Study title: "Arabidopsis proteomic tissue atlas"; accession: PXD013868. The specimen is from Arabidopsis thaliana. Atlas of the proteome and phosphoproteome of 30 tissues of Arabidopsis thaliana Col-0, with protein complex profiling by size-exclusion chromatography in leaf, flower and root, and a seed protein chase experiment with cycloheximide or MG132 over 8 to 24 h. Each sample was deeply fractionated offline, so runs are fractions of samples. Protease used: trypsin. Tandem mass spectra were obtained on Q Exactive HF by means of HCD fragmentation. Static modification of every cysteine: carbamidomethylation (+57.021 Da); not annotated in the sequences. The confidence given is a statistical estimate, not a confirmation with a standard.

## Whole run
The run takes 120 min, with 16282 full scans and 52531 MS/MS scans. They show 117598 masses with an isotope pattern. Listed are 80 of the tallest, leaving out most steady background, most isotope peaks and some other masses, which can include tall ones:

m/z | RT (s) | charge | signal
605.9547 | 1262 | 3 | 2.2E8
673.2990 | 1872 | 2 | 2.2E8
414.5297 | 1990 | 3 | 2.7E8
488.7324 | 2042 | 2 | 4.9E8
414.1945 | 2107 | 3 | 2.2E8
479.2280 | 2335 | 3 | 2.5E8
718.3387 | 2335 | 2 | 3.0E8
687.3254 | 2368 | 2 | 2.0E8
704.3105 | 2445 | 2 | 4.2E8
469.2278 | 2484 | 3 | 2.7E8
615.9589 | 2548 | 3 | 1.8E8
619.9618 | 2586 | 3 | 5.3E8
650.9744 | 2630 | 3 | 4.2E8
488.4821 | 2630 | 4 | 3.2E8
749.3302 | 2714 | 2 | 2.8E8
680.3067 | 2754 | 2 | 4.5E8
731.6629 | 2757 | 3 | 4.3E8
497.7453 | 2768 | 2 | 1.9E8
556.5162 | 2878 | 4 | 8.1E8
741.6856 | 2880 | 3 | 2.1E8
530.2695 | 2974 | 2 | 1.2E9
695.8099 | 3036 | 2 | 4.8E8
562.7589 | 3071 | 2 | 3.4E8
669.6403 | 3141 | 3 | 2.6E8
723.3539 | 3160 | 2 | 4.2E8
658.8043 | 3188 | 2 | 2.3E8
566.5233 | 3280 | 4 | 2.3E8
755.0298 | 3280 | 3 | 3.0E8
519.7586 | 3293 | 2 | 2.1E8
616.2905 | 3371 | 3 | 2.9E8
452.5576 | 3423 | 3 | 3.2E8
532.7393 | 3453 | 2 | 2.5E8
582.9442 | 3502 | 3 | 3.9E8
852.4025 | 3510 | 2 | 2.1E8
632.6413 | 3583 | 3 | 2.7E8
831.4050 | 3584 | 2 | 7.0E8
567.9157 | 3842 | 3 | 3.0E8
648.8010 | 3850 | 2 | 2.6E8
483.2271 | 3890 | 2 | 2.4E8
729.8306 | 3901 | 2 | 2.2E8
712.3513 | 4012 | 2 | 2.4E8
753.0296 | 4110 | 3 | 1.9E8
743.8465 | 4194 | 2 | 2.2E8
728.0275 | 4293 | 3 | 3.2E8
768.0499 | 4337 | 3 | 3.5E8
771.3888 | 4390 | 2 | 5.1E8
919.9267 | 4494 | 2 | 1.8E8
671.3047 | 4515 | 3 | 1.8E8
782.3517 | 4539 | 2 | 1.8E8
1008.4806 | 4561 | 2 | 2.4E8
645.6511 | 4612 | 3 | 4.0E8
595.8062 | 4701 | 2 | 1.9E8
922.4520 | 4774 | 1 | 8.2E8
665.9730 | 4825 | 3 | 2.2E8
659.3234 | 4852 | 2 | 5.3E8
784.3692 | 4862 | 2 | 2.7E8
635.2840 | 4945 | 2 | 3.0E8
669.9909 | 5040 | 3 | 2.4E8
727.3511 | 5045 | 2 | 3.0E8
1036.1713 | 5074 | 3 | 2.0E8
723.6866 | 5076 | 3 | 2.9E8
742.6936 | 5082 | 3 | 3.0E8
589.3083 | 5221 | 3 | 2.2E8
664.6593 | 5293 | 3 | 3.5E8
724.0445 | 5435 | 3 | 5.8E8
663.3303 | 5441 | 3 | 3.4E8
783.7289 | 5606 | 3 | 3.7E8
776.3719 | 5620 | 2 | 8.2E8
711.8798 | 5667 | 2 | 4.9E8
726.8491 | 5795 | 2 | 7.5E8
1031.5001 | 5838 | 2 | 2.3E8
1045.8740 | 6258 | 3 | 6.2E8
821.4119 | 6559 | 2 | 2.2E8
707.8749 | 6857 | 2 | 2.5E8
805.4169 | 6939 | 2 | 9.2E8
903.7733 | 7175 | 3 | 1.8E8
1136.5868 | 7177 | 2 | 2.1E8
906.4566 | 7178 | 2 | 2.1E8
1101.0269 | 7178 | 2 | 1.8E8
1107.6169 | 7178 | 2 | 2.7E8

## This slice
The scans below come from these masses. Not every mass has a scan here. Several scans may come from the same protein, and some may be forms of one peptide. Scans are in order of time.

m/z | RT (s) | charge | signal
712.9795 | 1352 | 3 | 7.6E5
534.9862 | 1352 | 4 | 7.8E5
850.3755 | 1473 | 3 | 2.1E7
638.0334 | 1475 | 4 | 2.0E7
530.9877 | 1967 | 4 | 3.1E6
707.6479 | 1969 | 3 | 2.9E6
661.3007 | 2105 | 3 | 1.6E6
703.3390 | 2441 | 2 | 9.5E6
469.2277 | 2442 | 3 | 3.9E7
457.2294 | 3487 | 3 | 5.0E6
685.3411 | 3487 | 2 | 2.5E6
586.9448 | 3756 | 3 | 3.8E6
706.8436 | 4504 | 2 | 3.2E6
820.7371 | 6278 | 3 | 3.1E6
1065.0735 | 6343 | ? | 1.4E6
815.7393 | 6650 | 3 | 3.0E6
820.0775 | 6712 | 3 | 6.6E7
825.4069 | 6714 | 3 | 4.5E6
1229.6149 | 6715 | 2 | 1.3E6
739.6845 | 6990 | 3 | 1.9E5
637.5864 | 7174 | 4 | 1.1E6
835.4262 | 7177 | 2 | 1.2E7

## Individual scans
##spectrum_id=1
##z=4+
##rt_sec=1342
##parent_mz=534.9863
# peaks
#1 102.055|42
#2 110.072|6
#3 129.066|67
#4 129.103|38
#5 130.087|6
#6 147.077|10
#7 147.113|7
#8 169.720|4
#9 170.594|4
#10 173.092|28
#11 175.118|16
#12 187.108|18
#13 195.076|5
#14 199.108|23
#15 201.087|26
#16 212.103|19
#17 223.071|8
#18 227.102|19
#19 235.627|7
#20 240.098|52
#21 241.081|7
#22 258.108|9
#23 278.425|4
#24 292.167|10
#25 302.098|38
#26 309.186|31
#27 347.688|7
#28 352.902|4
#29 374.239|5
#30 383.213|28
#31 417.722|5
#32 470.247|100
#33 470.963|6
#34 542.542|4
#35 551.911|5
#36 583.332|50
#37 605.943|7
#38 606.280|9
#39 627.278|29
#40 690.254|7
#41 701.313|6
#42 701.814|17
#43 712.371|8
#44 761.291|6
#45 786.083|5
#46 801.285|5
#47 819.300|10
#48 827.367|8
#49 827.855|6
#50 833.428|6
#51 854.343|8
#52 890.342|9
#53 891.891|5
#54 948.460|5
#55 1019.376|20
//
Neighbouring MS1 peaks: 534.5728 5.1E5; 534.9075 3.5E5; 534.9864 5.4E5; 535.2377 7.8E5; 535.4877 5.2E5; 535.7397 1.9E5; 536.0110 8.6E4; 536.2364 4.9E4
Interpretation: EQPEADKM[+15.9949]DEDTDDKNLK
Conf.: 0.90
From: DEK domain-containing chromatin-associated protein 4 (DEK4, F4K4Y5)
Peak annotations: a1 102.055 | y1-H2O 129.103 | y1-NH3 130.087 | y1 147.113 | b2-H2O 240.098 | b2-NH3 241.081 | b2 258.108 | y5++ 309.186 | y3 374.239 | y14+++ 551.911 | y16+++ 627.278 | y14++ 827.367 | y7 833.428 | y15++ 891.891 | y8 948.460
Apparently also in the isolation window: AESKDDDEELSAHR (3+, m/z 534.57): y1 175.118 | b2 201.087 | y3 383.213 | y4 470.247 | y5 583.332 | y6 712.371 | b7 761.291 | b8 890.342 | b9 1019.376

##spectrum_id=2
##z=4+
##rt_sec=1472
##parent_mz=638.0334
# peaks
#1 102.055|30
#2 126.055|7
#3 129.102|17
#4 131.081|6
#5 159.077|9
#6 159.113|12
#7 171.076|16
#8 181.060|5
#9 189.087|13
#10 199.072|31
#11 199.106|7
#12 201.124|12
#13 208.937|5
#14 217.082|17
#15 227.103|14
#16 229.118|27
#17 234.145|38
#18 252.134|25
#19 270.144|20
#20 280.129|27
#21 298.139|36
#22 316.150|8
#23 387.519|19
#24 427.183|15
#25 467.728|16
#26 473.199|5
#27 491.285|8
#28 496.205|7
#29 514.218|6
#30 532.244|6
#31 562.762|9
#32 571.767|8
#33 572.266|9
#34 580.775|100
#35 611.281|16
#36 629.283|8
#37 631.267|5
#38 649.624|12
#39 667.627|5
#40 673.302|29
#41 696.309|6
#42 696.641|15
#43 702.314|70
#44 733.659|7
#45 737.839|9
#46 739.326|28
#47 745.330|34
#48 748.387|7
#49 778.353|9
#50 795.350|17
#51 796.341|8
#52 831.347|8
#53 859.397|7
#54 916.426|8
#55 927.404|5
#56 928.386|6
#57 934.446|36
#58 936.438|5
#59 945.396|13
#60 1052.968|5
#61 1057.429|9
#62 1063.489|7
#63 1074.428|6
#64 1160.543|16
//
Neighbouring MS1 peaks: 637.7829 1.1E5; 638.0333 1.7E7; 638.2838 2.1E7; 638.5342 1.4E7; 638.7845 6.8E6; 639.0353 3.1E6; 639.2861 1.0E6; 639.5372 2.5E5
Interpretation: ESVESADNKDAENPEGEQEKESK
Conf.: 0.99
From: DEK domain-containing chromatin-associated protein 4 (DEK4, F4K4Y5)
Peak annotations: a1 102.055 | y1-H2O 129.102 | internal SA-CO 131.081 | internal SA 159.077 | a2 189.087 | b2-H2O 199.072 | internal PE-CO 199.106 | internal VE-CO 201.124 | b2 217.082 | internal PE 227.103 | internal VE 229.118 | y2 234.145 | b3-H2O 298.139 | b3 316.150 | y10+++ 387.519 | b4-H2O 427.183 | y8++ 467.728 | internal DNKD 473.199 | y4 491.285 | b5-H2O 514.218 | y9++ 532.244 | y10-H2O++ 571.767 | y10-NH3++ 572.266 | y10++ 580.775 | y16+++ 611.281 | y11-NH3++ 629.283 | y17+++ 649.624 | y18+++ 673.302 | y12++ 702.314 | y13++ 737.839 | y20+++ 745.330 | y6 748.387 | y21+++ 778.353 | y14++ 795.350 | y15++ 859.397 | y16++ 916.426 | y8 934.446 | y19++ 1052.968 | y9 1063.489 | y10 1160.543

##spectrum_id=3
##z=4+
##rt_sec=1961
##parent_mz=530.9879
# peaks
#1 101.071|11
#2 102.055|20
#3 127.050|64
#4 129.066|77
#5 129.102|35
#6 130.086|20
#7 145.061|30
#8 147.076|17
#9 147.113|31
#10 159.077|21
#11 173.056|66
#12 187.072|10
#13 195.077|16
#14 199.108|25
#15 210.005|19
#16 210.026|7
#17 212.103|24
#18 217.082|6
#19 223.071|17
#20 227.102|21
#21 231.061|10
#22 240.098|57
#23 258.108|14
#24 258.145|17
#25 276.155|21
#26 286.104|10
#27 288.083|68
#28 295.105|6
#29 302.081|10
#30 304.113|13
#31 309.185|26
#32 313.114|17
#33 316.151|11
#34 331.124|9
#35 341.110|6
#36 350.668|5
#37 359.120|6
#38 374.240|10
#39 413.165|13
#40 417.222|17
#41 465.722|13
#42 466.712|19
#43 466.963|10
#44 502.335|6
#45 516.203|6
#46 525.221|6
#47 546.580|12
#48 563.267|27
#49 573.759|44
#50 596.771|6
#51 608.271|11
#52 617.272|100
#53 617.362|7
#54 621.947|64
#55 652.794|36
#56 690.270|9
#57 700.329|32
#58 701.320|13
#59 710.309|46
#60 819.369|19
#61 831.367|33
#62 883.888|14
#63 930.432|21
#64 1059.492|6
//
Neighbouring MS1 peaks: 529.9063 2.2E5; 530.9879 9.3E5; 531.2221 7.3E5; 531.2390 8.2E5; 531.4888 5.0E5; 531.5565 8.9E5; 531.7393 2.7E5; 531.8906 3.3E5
Relative to scan 1, the neutral mass is about 15.99 Da lighter. Shared peaks include scan 1's b2, y1, y3 and y5++. Moved by the same mass, divided by the ion's charge: scan 1's y14++ to 819.369, y14+++ to 546.580, y15++ to 883.888, y16+++ to 621.947.
Interpretation: EQPEADKMDEDTDDKNLK
Conf.: 0.99
From: DEK domain-containing chromatin-associated protein 4 (DEK4, F4K4Y5)
Peak annotations: imm. Q 101.071 | a1 102.055 | y1-H2O 129.102 | y1-NH3 130.086 | y1 147.113 | b2-H2O 240.098 | b2 258.108 | y5++ 309.185 | y3 374.240 | internal PEAD 413.165 | y7++ 417.222 | y16++++ 466.712 | y16++++ isotope 466.963 | y4 502.335 | y14+++ 546.580 | y10++ 596.771 | y5 617.362 | y16+++ 621.947 | y14++ 819.369 | y15++ 883.888 | y9-H2O 1059.492
Apparently also in the isolation window: GDDASSEVMHGTEEK (3+, m/z 531.22): b2 173.056 | y2 276.155 | b3 288.083 | b4 359.120 | y5 563.267 | y6 700.329 | y7 831.367 | y8 930.432

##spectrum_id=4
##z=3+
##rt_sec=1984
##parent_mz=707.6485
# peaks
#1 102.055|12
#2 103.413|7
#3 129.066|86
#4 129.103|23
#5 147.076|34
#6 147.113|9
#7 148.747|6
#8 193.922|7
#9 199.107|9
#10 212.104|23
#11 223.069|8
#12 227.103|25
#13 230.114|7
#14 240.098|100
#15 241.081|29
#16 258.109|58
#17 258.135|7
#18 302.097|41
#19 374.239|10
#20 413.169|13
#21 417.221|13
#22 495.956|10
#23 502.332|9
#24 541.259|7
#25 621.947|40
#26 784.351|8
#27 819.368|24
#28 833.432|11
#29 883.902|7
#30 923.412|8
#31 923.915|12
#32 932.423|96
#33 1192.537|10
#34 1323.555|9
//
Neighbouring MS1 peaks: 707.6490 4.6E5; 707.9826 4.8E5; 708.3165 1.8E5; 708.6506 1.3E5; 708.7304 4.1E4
Same neutral mass as scan 3, at another charge and at about the same time. Recurring here: scan 3's b2, y1, y3, y4, y7++, y14++, y15++ and y16+++.
Interpretation: EQPEADKMDEDTDDKNLK
Conf.: 0.99
From: DEK domain-containing chromatin-associated protein 4 (DEK4, F4K4Y5)
Peak annotations: a1 102.055 | y1-H2O 129.103 | y1 147.113 | internal PE-CO 199.107 | internal PE 227.103 | a2 230.114 | b2-H2O 240.098 | b2-NH3 241.081 | b2 258.109 | y3 374.239 | internal PEAD 413.169 | y7++ 417.221 | y4 502.332 | internal PEADK 541.259 | y16+++ 621.947 | y14++ 819.368 | y7 833.432 | y15++ 883.902 | y16-H2O++ 923.412 | y16-NH3++ 923.915 | y16++ 932.423 | y10 1192.537 | y11 1323.555

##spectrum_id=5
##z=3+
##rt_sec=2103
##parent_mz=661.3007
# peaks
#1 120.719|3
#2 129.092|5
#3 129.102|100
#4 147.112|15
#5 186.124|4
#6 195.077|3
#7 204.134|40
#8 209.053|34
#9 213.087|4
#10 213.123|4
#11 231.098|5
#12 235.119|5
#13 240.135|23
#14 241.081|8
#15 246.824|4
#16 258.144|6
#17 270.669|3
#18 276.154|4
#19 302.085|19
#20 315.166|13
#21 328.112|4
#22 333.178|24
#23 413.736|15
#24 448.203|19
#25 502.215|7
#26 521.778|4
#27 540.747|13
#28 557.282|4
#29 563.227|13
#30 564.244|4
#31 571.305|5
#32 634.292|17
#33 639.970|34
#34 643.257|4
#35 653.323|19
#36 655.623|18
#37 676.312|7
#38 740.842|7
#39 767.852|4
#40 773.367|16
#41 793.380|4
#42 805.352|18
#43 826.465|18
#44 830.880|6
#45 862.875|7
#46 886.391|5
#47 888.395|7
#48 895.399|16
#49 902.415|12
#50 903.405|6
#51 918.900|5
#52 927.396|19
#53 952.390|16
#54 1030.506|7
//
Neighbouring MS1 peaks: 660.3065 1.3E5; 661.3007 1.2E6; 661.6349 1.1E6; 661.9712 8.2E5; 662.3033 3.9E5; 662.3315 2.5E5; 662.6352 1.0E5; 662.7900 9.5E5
Interpretation: KEEDTGLEKM[+15.9949]EIDDEGK
Conf.: 0.99
From: DEK domain-containing chromatin-associated protein 4 (DEK4, F4K4Y5)
Peak annotations: y1-H2O 129.102 | y1 147.112 | y2-H2O 186.124 | y2 204.134 | b2-H2O 240.135 | b2 258.144 | y3-H2O 315.166 | y3 333.178 | y4 448.203 | b4 502.215 | y9++ 540.747 | y5 563.227 | parent-CH4SO+++ 639.970 | b6-NH3 643.257 | parent-NH3+++ 655.623 | y6 676.312 | y13++ 740.842 | b13++ 767.852 | b7 773.367 | y7 805.352 | y15-CH4SO++ 830.880 | y15++ 862.875 | y8-CH4SO 888.395 | y16-CH4SO++ 895.399 | b8 902.415 | y16-NH3++ 918.900 | y16++ 927.396 | y8 952.390 | b9 1030.506

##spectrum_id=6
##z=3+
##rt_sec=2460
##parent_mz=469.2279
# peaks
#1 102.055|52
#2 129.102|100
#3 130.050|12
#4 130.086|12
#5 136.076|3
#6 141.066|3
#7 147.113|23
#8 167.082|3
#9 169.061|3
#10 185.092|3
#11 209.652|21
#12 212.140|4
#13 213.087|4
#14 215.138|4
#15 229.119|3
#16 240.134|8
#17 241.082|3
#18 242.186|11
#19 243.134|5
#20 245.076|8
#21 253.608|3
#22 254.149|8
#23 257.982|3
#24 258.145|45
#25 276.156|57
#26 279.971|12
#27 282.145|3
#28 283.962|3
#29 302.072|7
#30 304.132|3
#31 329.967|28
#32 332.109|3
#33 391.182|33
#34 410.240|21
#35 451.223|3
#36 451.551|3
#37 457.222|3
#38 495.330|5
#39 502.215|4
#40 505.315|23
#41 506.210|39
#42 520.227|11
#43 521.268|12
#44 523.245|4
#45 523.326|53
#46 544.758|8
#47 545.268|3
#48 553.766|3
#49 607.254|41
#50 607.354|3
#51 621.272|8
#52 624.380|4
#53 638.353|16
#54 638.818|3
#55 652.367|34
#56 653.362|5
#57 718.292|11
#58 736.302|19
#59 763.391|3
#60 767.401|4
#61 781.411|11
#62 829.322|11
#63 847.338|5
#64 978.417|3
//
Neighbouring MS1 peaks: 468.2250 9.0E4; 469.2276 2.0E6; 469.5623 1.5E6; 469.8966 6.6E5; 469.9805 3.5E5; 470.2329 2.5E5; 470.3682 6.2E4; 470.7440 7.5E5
Interpretation: EGLKLEETDDEK
Conf.: 0.99
From: Heat shock protein 90-4 (HSP90-4, O03986)
Peak annotations: a1 102.055 | y1-H2O 129.102 | y1-NH3 130.086 | y1 147.113 | b2-H2O 169.061 | internal LE-CO 215.138 | internal LK 242.186 | internal LE 243.134 | internal DE 245.076 | y4++ 253.608 | y2-H2O 258.145 | y2 276.156 | b3-H2O 282.145 | y5++ 304.132 | internal TDD 332.109 | y3 391.182 | b4-H2O 410.240 | y4 506.210 | b5-H2O 523.326 | y9-H2O++ 544.758 | y9++ 553.766 | y5 607.254 | y11++ 638.818 | b6-H2O 652.367 | y6-H2O 718.292 | y6 736.302 | b7-H2O 781.411 | y7-H2O 847.338

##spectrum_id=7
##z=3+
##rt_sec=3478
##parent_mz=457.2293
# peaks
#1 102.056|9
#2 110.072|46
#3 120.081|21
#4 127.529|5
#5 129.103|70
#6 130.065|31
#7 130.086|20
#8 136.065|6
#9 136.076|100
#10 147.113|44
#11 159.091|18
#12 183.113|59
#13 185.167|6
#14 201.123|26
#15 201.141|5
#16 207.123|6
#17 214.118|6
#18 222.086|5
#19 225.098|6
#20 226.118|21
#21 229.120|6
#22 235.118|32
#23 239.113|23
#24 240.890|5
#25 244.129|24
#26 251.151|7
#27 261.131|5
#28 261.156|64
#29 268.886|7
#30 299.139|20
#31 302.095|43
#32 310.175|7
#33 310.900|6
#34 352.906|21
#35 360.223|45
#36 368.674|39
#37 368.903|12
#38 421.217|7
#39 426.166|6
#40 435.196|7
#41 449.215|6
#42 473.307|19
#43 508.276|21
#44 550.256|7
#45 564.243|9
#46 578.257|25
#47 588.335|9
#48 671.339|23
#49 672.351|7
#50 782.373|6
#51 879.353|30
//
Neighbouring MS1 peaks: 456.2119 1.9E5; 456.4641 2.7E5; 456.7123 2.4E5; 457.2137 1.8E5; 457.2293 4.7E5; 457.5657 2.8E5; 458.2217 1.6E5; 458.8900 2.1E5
Interpretation: EVTHEWDLVNK
Conf.: 0.99
From: Heat shock protein 90-4 (HSP90-4, O03986)
Peak annotations: a1 102.056 | imm. H 110.072 | y1-H2O 129.103 | y1-NH3 130.086 | y1 147.113 | imm. W 159.091 | a2 201.123 | b2 229.120 | y2-NH3 244.129 | y2 261.156 | y3 360.223 | b4-H2O 449.215 | y4 473.307 | b5-H2O 578.257 | y5 588.335 | b7-H2O 879.353

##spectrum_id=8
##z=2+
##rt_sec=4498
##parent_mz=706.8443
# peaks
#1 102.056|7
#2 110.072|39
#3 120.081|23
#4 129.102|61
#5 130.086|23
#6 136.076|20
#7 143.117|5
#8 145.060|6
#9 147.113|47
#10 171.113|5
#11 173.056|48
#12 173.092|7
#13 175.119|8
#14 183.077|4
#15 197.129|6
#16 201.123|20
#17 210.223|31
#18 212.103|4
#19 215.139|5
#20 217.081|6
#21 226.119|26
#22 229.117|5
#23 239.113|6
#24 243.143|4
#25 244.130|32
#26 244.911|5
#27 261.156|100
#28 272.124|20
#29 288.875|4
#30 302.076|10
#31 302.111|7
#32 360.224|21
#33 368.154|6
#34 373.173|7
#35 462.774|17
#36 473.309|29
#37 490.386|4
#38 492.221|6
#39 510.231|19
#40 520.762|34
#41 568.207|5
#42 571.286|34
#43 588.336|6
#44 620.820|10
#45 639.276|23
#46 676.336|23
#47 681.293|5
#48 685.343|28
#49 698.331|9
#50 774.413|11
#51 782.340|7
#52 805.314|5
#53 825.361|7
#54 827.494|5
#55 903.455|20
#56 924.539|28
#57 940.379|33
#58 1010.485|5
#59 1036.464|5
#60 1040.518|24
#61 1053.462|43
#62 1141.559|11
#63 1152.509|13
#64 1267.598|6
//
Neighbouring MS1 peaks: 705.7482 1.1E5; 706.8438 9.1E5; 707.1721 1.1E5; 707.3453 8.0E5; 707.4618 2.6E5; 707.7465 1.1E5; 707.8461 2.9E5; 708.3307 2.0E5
Against scan 7, this peptide measures about 43.01 Da heavier. Recurring here: scan 7's y1, y2, y3, y4 and y5. Moved by the same mass: that scan's b2 to 272.124.
Interpretation: [+43.0058]-EVTHEWDLVNK
Conf.: 0.90
From: Heat shock protein 90-4 (HSP90-4, O03986)
Peak annotations: imm. E 102.056 | imm. H 110.072 | y1-H2O 129.102 | y1-NH3 130.086 | a1 145.060 | y1 147.113 | b1 173.056 | internal VT 201.123 | internal DL 229.117 | internal TH 239.113 | y2-H2O 243.143 | a2 244.130 | y2 261.156 | b2 272.124 | internal WD 302.111 | y3 360.224 | internal THE 368.154 | b3 373.173 | y4 473.309 | b4-H2O 492.221 | b4 510.231 | y8++ 520.762 | y9++ 571.286 | y5 588.336 | y10++ 620.820 | b5 639.276 | parent-NH3++ 698.331 | y6 774.413 | b6 825.361 | y7 903.455 | b7 940.379 | y8 1040.518 | b8 1053.462 | y9 1141.559

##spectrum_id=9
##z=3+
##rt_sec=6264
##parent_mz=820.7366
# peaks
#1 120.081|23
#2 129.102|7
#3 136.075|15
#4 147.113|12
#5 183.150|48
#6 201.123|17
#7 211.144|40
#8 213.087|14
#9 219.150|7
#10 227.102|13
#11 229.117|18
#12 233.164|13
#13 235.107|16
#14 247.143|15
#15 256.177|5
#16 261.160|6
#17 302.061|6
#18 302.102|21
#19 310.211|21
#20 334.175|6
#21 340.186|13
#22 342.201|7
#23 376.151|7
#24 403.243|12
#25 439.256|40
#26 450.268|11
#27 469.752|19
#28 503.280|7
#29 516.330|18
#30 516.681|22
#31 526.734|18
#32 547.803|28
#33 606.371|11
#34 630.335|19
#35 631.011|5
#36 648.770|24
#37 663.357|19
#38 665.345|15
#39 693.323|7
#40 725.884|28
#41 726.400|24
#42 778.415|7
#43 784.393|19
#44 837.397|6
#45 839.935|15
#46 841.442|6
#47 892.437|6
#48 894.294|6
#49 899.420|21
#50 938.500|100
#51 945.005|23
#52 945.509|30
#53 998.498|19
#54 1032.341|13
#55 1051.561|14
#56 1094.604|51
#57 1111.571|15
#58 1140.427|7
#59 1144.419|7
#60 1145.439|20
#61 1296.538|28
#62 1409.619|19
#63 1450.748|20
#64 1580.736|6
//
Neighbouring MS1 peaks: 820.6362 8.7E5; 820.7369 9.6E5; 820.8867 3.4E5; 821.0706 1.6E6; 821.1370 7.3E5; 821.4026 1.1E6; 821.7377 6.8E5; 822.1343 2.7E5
Interpretation: RVFIM[+15.9949]DNCEDIIPDYLGFVK
Conf.: 0.99
From: Heat shock protein 90-4 (HSP90-4, O03986)
Peak annotations: imm. F 120.081 | y1-H2O 129.102 | imm. Y 136.075 | y1 147.113 | b2 256.177 | internal YLG 334.175 | internal DII 342.201 | internal IM[+15.9949]D 376.151 | b3 403.243 | internal DIIP 439.256 | y4 450.268 | y8++ 469.752 | b4 516.330 | b8++ 526.734 | b10++ 648.770 | b5 663.357 | internal PDYLGF 693.323 | y7 841.442 | b7 892.437 | y15++ 899.420 | y8 938.500 | b10 1296.538 | b11 1409.619

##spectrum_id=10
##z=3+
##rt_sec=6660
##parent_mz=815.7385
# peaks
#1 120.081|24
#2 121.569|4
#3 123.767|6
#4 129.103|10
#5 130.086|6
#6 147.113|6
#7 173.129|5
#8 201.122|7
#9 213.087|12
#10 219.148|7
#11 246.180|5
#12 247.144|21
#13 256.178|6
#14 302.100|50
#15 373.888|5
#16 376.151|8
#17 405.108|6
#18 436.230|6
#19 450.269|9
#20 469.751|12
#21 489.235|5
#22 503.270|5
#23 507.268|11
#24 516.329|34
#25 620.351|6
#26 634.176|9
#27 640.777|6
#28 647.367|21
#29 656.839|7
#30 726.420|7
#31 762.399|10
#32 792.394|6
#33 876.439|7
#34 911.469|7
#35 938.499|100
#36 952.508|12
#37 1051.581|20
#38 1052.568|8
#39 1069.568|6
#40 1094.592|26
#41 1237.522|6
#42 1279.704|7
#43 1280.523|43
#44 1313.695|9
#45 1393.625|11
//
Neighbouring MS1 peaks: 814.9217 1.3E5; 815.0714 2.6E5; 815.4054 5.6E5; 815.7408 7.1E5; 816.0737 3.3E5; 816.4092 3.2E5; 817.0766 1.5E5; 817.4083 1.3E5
Interpretation: RVFIMDNCEDIIPDYLGFVK selected as M+1
Conf.: 0.99
From: Heat shock protein 90-4 (HSP90-4, O03986)
Peak annotations: b2-NH3++ 120.081 | y1-H2O 129.103 | y1-NH3 130.086 | y1 147.113 | internal PD 213.087 | internal VF-CO 219.148 | y2 246.180 | internal VF 247.144 | b2 256.178 | internal PDY 376.151 | internal CED 405.108 | y4 450.269 | y8++ 469.751 | internal IPDY 489.235 | b4 516.329 | b10++ 640.777 | b5 647.367 | y6 726.420 | b6 762.399 | b7 876.439 | y8 938.499 | y9 1051.581 | y11 1279.704 | b10 1280.523 | b11 1393.625

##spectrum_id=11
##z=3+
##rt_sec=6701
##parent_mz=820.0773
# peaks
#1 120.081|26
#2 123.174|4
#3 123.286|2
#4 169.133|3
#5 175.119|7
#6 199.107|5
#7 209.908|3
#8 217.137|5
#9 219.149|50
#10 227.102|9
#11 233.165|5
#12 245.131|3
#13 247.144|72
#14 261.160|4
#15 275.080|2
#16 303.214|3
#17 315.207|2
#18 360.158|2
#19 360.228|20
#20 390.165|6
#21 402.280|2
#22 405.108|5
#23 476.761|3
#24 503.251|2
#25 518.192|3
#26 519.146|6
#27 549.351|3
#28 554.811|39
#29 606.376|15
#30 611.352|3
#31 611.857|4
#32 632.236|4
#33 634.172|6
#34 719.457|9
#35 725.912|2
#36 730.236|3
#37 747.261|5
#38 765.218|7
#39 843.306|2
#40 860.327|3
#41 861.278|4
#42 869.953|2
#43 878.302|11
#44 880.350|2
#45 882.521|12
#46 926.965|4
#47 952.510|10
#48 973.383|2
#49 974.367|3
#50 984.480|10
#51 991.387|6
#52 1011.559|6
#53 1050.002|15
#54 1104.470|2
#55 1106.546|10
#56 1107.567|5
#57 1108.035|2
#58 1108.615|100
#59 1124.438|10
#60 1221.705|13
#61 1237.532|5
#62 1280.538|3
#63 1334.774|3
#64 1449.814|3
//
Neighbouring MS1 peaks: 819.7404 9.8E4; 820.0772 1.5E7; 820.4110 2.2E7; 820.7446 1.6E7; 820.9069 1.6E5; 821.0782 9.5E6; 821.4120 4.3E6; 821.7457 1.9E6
Interpretation: VFIMDNCEDIIPDYLGFVKGI
Conf.: 0.99
From: Heat shock protein 90-4 (HSP90-4, O03986)
Peak annotations: imm. F 120.081 | internal IM-CO 217.137 | a2 219.149 | internal FI-CO 233.165 | internal IM 245.131 | b2 247.144 | internal FI 261.160 | internal NC 275.080 | internal IMD 360.158 | b3 360.228 | internal CED 405.108 | internal CEDI 518.192 | y10++ 554.811 | y11++ 611.352 | y11++ isotope 611.857 | y15++ 869.953 | y16++ 926.965 | y17++ 984.480 | y9 1011.559 | y18++ 1050.002 | y19++ 1106.546 | y10 1108.615 | b9 1124.438 | y11 1221.705 | b10 1237.532 | y12 1334.774 | y13 1449.814

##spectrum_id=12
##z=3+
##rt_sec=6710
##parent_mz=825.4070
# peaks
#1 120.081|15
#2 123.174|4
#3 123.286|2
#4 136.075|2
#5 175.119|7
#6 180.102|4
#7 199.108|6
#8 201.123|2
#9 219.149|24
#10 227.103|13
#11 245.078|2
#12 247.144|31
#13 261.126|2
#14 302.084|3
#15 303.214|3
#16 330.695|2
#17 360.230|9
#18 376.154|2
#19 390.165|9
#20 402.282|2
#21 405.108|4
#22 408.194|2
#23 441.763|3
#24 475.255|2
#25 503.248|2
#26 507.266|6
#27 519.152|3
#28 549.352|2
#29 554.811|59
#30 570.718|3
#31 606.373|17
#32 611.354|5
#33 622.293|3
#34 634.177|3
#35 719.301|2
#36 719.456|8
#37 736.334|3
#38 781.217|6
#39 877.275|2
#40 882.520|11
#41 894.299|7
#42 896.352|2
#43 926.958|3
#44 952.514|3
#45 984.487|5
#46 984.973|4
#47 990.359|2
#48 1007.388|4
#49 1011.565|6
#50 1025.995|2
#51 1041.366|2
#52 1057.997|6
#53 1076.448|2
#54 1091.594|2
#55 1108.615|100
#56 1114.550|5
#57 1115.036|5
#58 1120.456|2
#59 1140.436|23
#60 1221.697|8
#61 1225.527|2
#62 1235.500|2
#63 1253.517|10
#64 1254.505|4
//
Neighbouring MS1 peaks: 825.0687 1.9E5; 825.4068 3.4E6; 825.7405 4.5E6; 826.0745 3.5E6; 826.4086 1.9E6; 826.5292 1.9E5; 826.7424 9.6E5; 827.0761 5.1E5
Compared with scan 11, the neutral mass is about 15.99 Da heavier. Shared peaks include that scan's b3, y9, y10, y10++, y11, y11++, y16++ and y17++. Moved by the same mass, divided by the ion's charge: that scan's b9 to 1140.436, b10 to 1253.517, y18++ to 1057.997, y19++ to 1114.550.
Interpretation: VFIM[+15.9949]DNCEDIIPDYLGFVKGI
Conf.: 0.99
From: Heat shock protein 90-4 (HSP90-4, O03986)
Peak annotations: imm. F 120.081 | imm. Y 136.075 | a2 219.149 | internal ED 245.078 | b2 247.144 | internal IM[+15.9949] 261.126 | b3 360.230 | internal IM[+15.9949]D 376.154 | internal CED 405.108 | internal FIM[+15.9949] 408.194 | b4 507.266 | internal DNCE 519.152 | y10++ 554.811 | y11++ 611.354 | b5 622.293 | b6-NH3 719.301 | b6 736.334 | b7 896.352 | y16++ 926.958 | y17++ 984.487 | b8-H2O 1007.388 | y9 1011.565 | y18-CH4SO++ 1025.995 | y18++ 1057.997 | y10-NH3 1091.594 | y10 1108.615 | y19++ 1114.550 | b9 1140.436 | y11 1221.697 | a10 1225.527 | b10-H2O 1235.500 | b10 1253.517

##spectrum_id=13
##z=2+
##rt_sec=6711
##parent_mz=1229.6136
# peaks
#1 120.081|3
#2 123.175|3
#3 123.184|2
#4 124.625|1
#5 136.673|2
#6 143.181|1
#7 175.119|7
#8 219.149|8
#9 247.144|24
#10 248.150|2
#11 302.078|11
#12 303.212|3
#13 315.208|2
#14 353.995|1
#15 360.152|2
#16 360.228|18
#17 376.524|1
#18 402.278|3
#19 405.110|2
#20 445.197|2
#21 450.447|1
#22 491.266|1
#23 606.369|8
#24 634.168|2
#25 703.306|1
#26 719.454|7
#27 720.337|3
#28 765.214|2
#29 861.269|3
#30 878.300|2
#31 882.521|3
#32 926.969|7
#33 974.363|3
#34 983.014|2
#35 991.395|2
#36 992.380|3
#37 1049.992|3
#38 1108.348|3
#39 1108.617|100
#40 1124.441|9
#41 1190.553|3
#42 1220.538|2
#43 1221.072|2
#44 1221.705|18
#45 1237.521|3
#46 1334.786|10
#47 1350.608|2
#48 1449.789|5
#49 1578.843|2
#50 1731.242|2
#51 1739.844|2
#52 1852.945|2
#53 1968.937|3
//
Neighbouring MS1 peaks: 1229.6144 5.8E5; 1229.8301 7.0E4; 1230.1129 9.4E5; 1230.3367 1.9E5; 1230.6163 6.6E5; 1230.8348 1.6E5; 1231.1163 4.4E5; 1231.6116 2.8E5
The same neutral mass as scan 11, in a different charge state and at about the same time. The peaks in common include scan 11's b9, b10, y10, y11, y12, y13, y16++ and y18++.
Interpretation: VFIMDNCEDIIPDYLGFVKGI
Conf.: 0.90
From: Heat shock protein 90-4 (HSP90-4, O03986)
Peak annotations: imm. F 120.081 | a2 219.149 | b2 247.144 | b3 360.228 | internal CED 405.110 | b4 491.266 | b6-NH3 703.306 | b6 720.337 | y16++ 926.969 | b8-H2O 991.395 | b8-NH3 992.380 | y18++ 1049.992 | y10 1108.617 | b9 1124.441 | parent-NH3++ 1221.072 | y11 1221.705 | b10 1237.521 | y12 1334.786 | b11 1350.608 | y13 1449.789 | y14 1578.843 | y16 1852.945

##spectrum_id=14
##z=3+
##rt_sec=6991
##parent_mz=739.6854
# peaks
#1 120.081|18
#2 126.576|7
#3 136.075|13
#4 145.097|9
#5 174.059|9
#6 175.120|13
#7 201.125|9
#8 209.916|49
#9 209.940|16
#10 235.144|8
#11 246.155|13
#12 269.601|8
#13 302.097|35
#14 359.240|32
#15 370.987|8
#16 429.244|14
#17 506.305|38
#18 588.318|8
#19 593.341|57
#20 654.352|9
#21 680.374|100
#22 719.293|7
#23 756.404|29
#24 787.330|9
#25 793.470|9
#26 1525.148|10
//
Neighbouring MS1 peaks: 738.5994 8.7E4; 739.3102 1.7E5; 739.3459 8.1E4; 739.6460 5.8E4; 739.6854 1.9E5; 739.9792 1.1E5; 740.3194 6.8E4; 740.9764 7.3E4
Interpretation: not identified

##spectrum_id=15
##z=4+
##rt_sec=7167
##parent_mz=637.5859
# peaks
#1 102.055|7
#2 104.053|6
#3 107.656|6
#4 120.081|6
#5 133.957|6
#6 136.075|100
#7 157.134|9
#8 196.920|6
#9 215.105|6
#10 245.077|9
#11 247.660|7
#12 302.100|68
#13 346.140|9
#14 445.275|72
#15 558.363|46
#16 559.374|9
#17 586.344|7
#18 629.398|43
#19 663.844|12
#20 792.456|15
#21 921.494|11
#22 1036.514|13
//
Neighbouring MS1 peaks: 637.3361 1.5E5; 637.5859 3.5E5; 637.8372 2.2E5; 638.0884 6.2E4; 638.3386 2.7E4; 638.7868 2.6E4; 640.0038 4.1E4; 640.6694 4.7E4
Interpretation: KKGYEVLYMVDAIDEYAIGQLK selected as M+1
Conf.: 0.90
From: Heat shock protein 90-4 (HSP90-4, O03986)
Peak annotations: imm. E 102.055 | imm. M 104.053 | imm. Y 136.075 | internal DE 245.077 | internal MVD 346.140 | y4 445.275 | y5 558.363 | y6 629.398 | b11++ 663.844 | y7 792.456 | y8 921.494 | y9 1036.514

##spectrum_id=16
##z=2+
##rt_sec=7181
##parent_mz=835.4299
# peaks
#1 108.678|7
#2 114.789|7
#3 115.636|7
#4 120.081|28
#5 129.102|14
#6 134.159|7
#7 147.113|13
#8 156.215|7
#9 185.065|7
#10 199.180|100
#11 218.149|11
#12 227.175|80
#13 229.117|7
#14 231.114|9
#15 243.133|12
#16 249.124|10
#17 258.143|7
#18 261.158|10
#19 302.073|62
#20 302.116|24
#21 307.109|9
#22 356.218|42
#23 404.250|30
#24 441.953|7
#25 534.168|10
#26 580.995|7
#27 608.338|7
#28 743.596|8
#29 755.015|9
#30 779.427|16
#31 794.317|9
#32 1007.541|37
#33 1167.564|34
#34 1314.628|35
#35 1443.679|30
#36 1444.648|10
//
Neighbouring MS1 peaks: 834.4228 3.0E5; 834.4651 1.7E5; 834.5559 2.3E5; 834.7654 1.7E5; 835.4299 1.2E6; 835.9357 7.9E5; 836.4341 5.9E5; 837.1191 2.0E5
Interpretation: LLEFCDLFDISVAK
Conf.: 0.99
From: DEK domain-containing chromatin-associated protein 4 (DEK4, F4K4Y5)
Peak annotations: imm. F 120.081 | y1-H2O 129.102 | y1 147.113 | a2 199.180 | y2 218.149 | b2 227.175 | internal DL 229.117 | internal LE 243.133 | internal SVA 258.143 | internal LF 261.158 | b3 356.218 | y4 404.250 | y7 779.427 | y9 1007.541 | y10 1167.564 | y11 1314.628 | y12 1443.679

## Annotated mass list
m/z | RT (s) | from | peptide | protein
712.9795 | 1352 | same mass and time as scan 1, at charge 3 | EQPEADKM[+15.9949]DEDTDDKNLK | DEK4
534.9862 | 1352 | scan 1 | EQPEADKM[+15.9949]DEDTDDKNLK | DEK4
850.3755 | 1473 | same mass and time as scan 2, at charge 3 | ESVESADNKDAENPEGEQEKESK | DEK4
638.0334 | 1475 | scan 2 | ESVESADNKDAENPEGEQEKESK | DEK4
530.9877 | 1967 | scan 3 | EQPEADKMDEDTDDKNLK | DEK4
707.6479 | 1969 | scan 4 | EQPEADKMDEDTDDKNLK | DEK4
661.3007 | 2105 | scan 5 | KEEDTGLEKM[+15.9949]EIDDEGK | DEK4
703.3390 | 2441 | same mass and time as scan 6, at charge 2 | EGLKLEETDDEK | HSP90-4
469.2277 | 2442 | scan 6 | EGLKLEETDDEK | HSP90-4
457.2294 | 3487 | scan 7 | EVTHEWDLVNK | HSP90-4
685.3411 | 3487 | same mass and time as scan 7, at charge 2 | EVTHEWDLVNK | HSP90-4
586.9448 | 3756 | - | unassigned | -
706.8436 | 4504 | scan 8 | [+43.0058]-EVTHEWDLVNK | HSP90-4
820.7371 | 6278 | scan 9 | RVFIM[+15.9949]DNCEDIIPDYLGFVK | HSP90-4
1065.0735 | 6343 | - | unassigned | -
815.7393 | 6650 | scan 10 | RVFIMDNCEDIIPDYLGFVK selected as M+1 | HSP90-4
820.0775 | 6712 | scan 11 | VFIMDNCEDIIPDYLGFVKGI | HSP90-4
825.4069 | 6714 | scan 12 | VFIM[+15.9949]DNCEDIIPDYLGFVKGI | HSP90-4
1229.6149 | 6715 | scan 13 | VFIMDNCEDIIPDYLGFVKGI | HSP90-4
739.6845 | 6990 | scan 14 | unassigned | -
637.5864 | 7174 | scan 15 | KKGYEVLYMVDAIDEYAIGQLK selected as M+1 | HSP90-4
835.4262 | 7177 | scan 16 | LLEFCDLFDISVAK | DEK4

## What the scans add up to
- Scans 1, 2, 3, 4, 5 and 16: 4 peptides of DEK domain-containing chromatin-associated protein 4 (DEK4, F4K4Y5). These scans cover residues 46-62, 90-107, 125-147 and 436-449 of its 778 residues.
- Scans 6, 7, 8, 9, 10, 11, 12, 13 and 15: 5 peptides of Heat shock protein 90-4 (HSP90-4, O03986). These scans cover residues 253-263, 338-359, 484-505 and 518-529 of its 699 residues.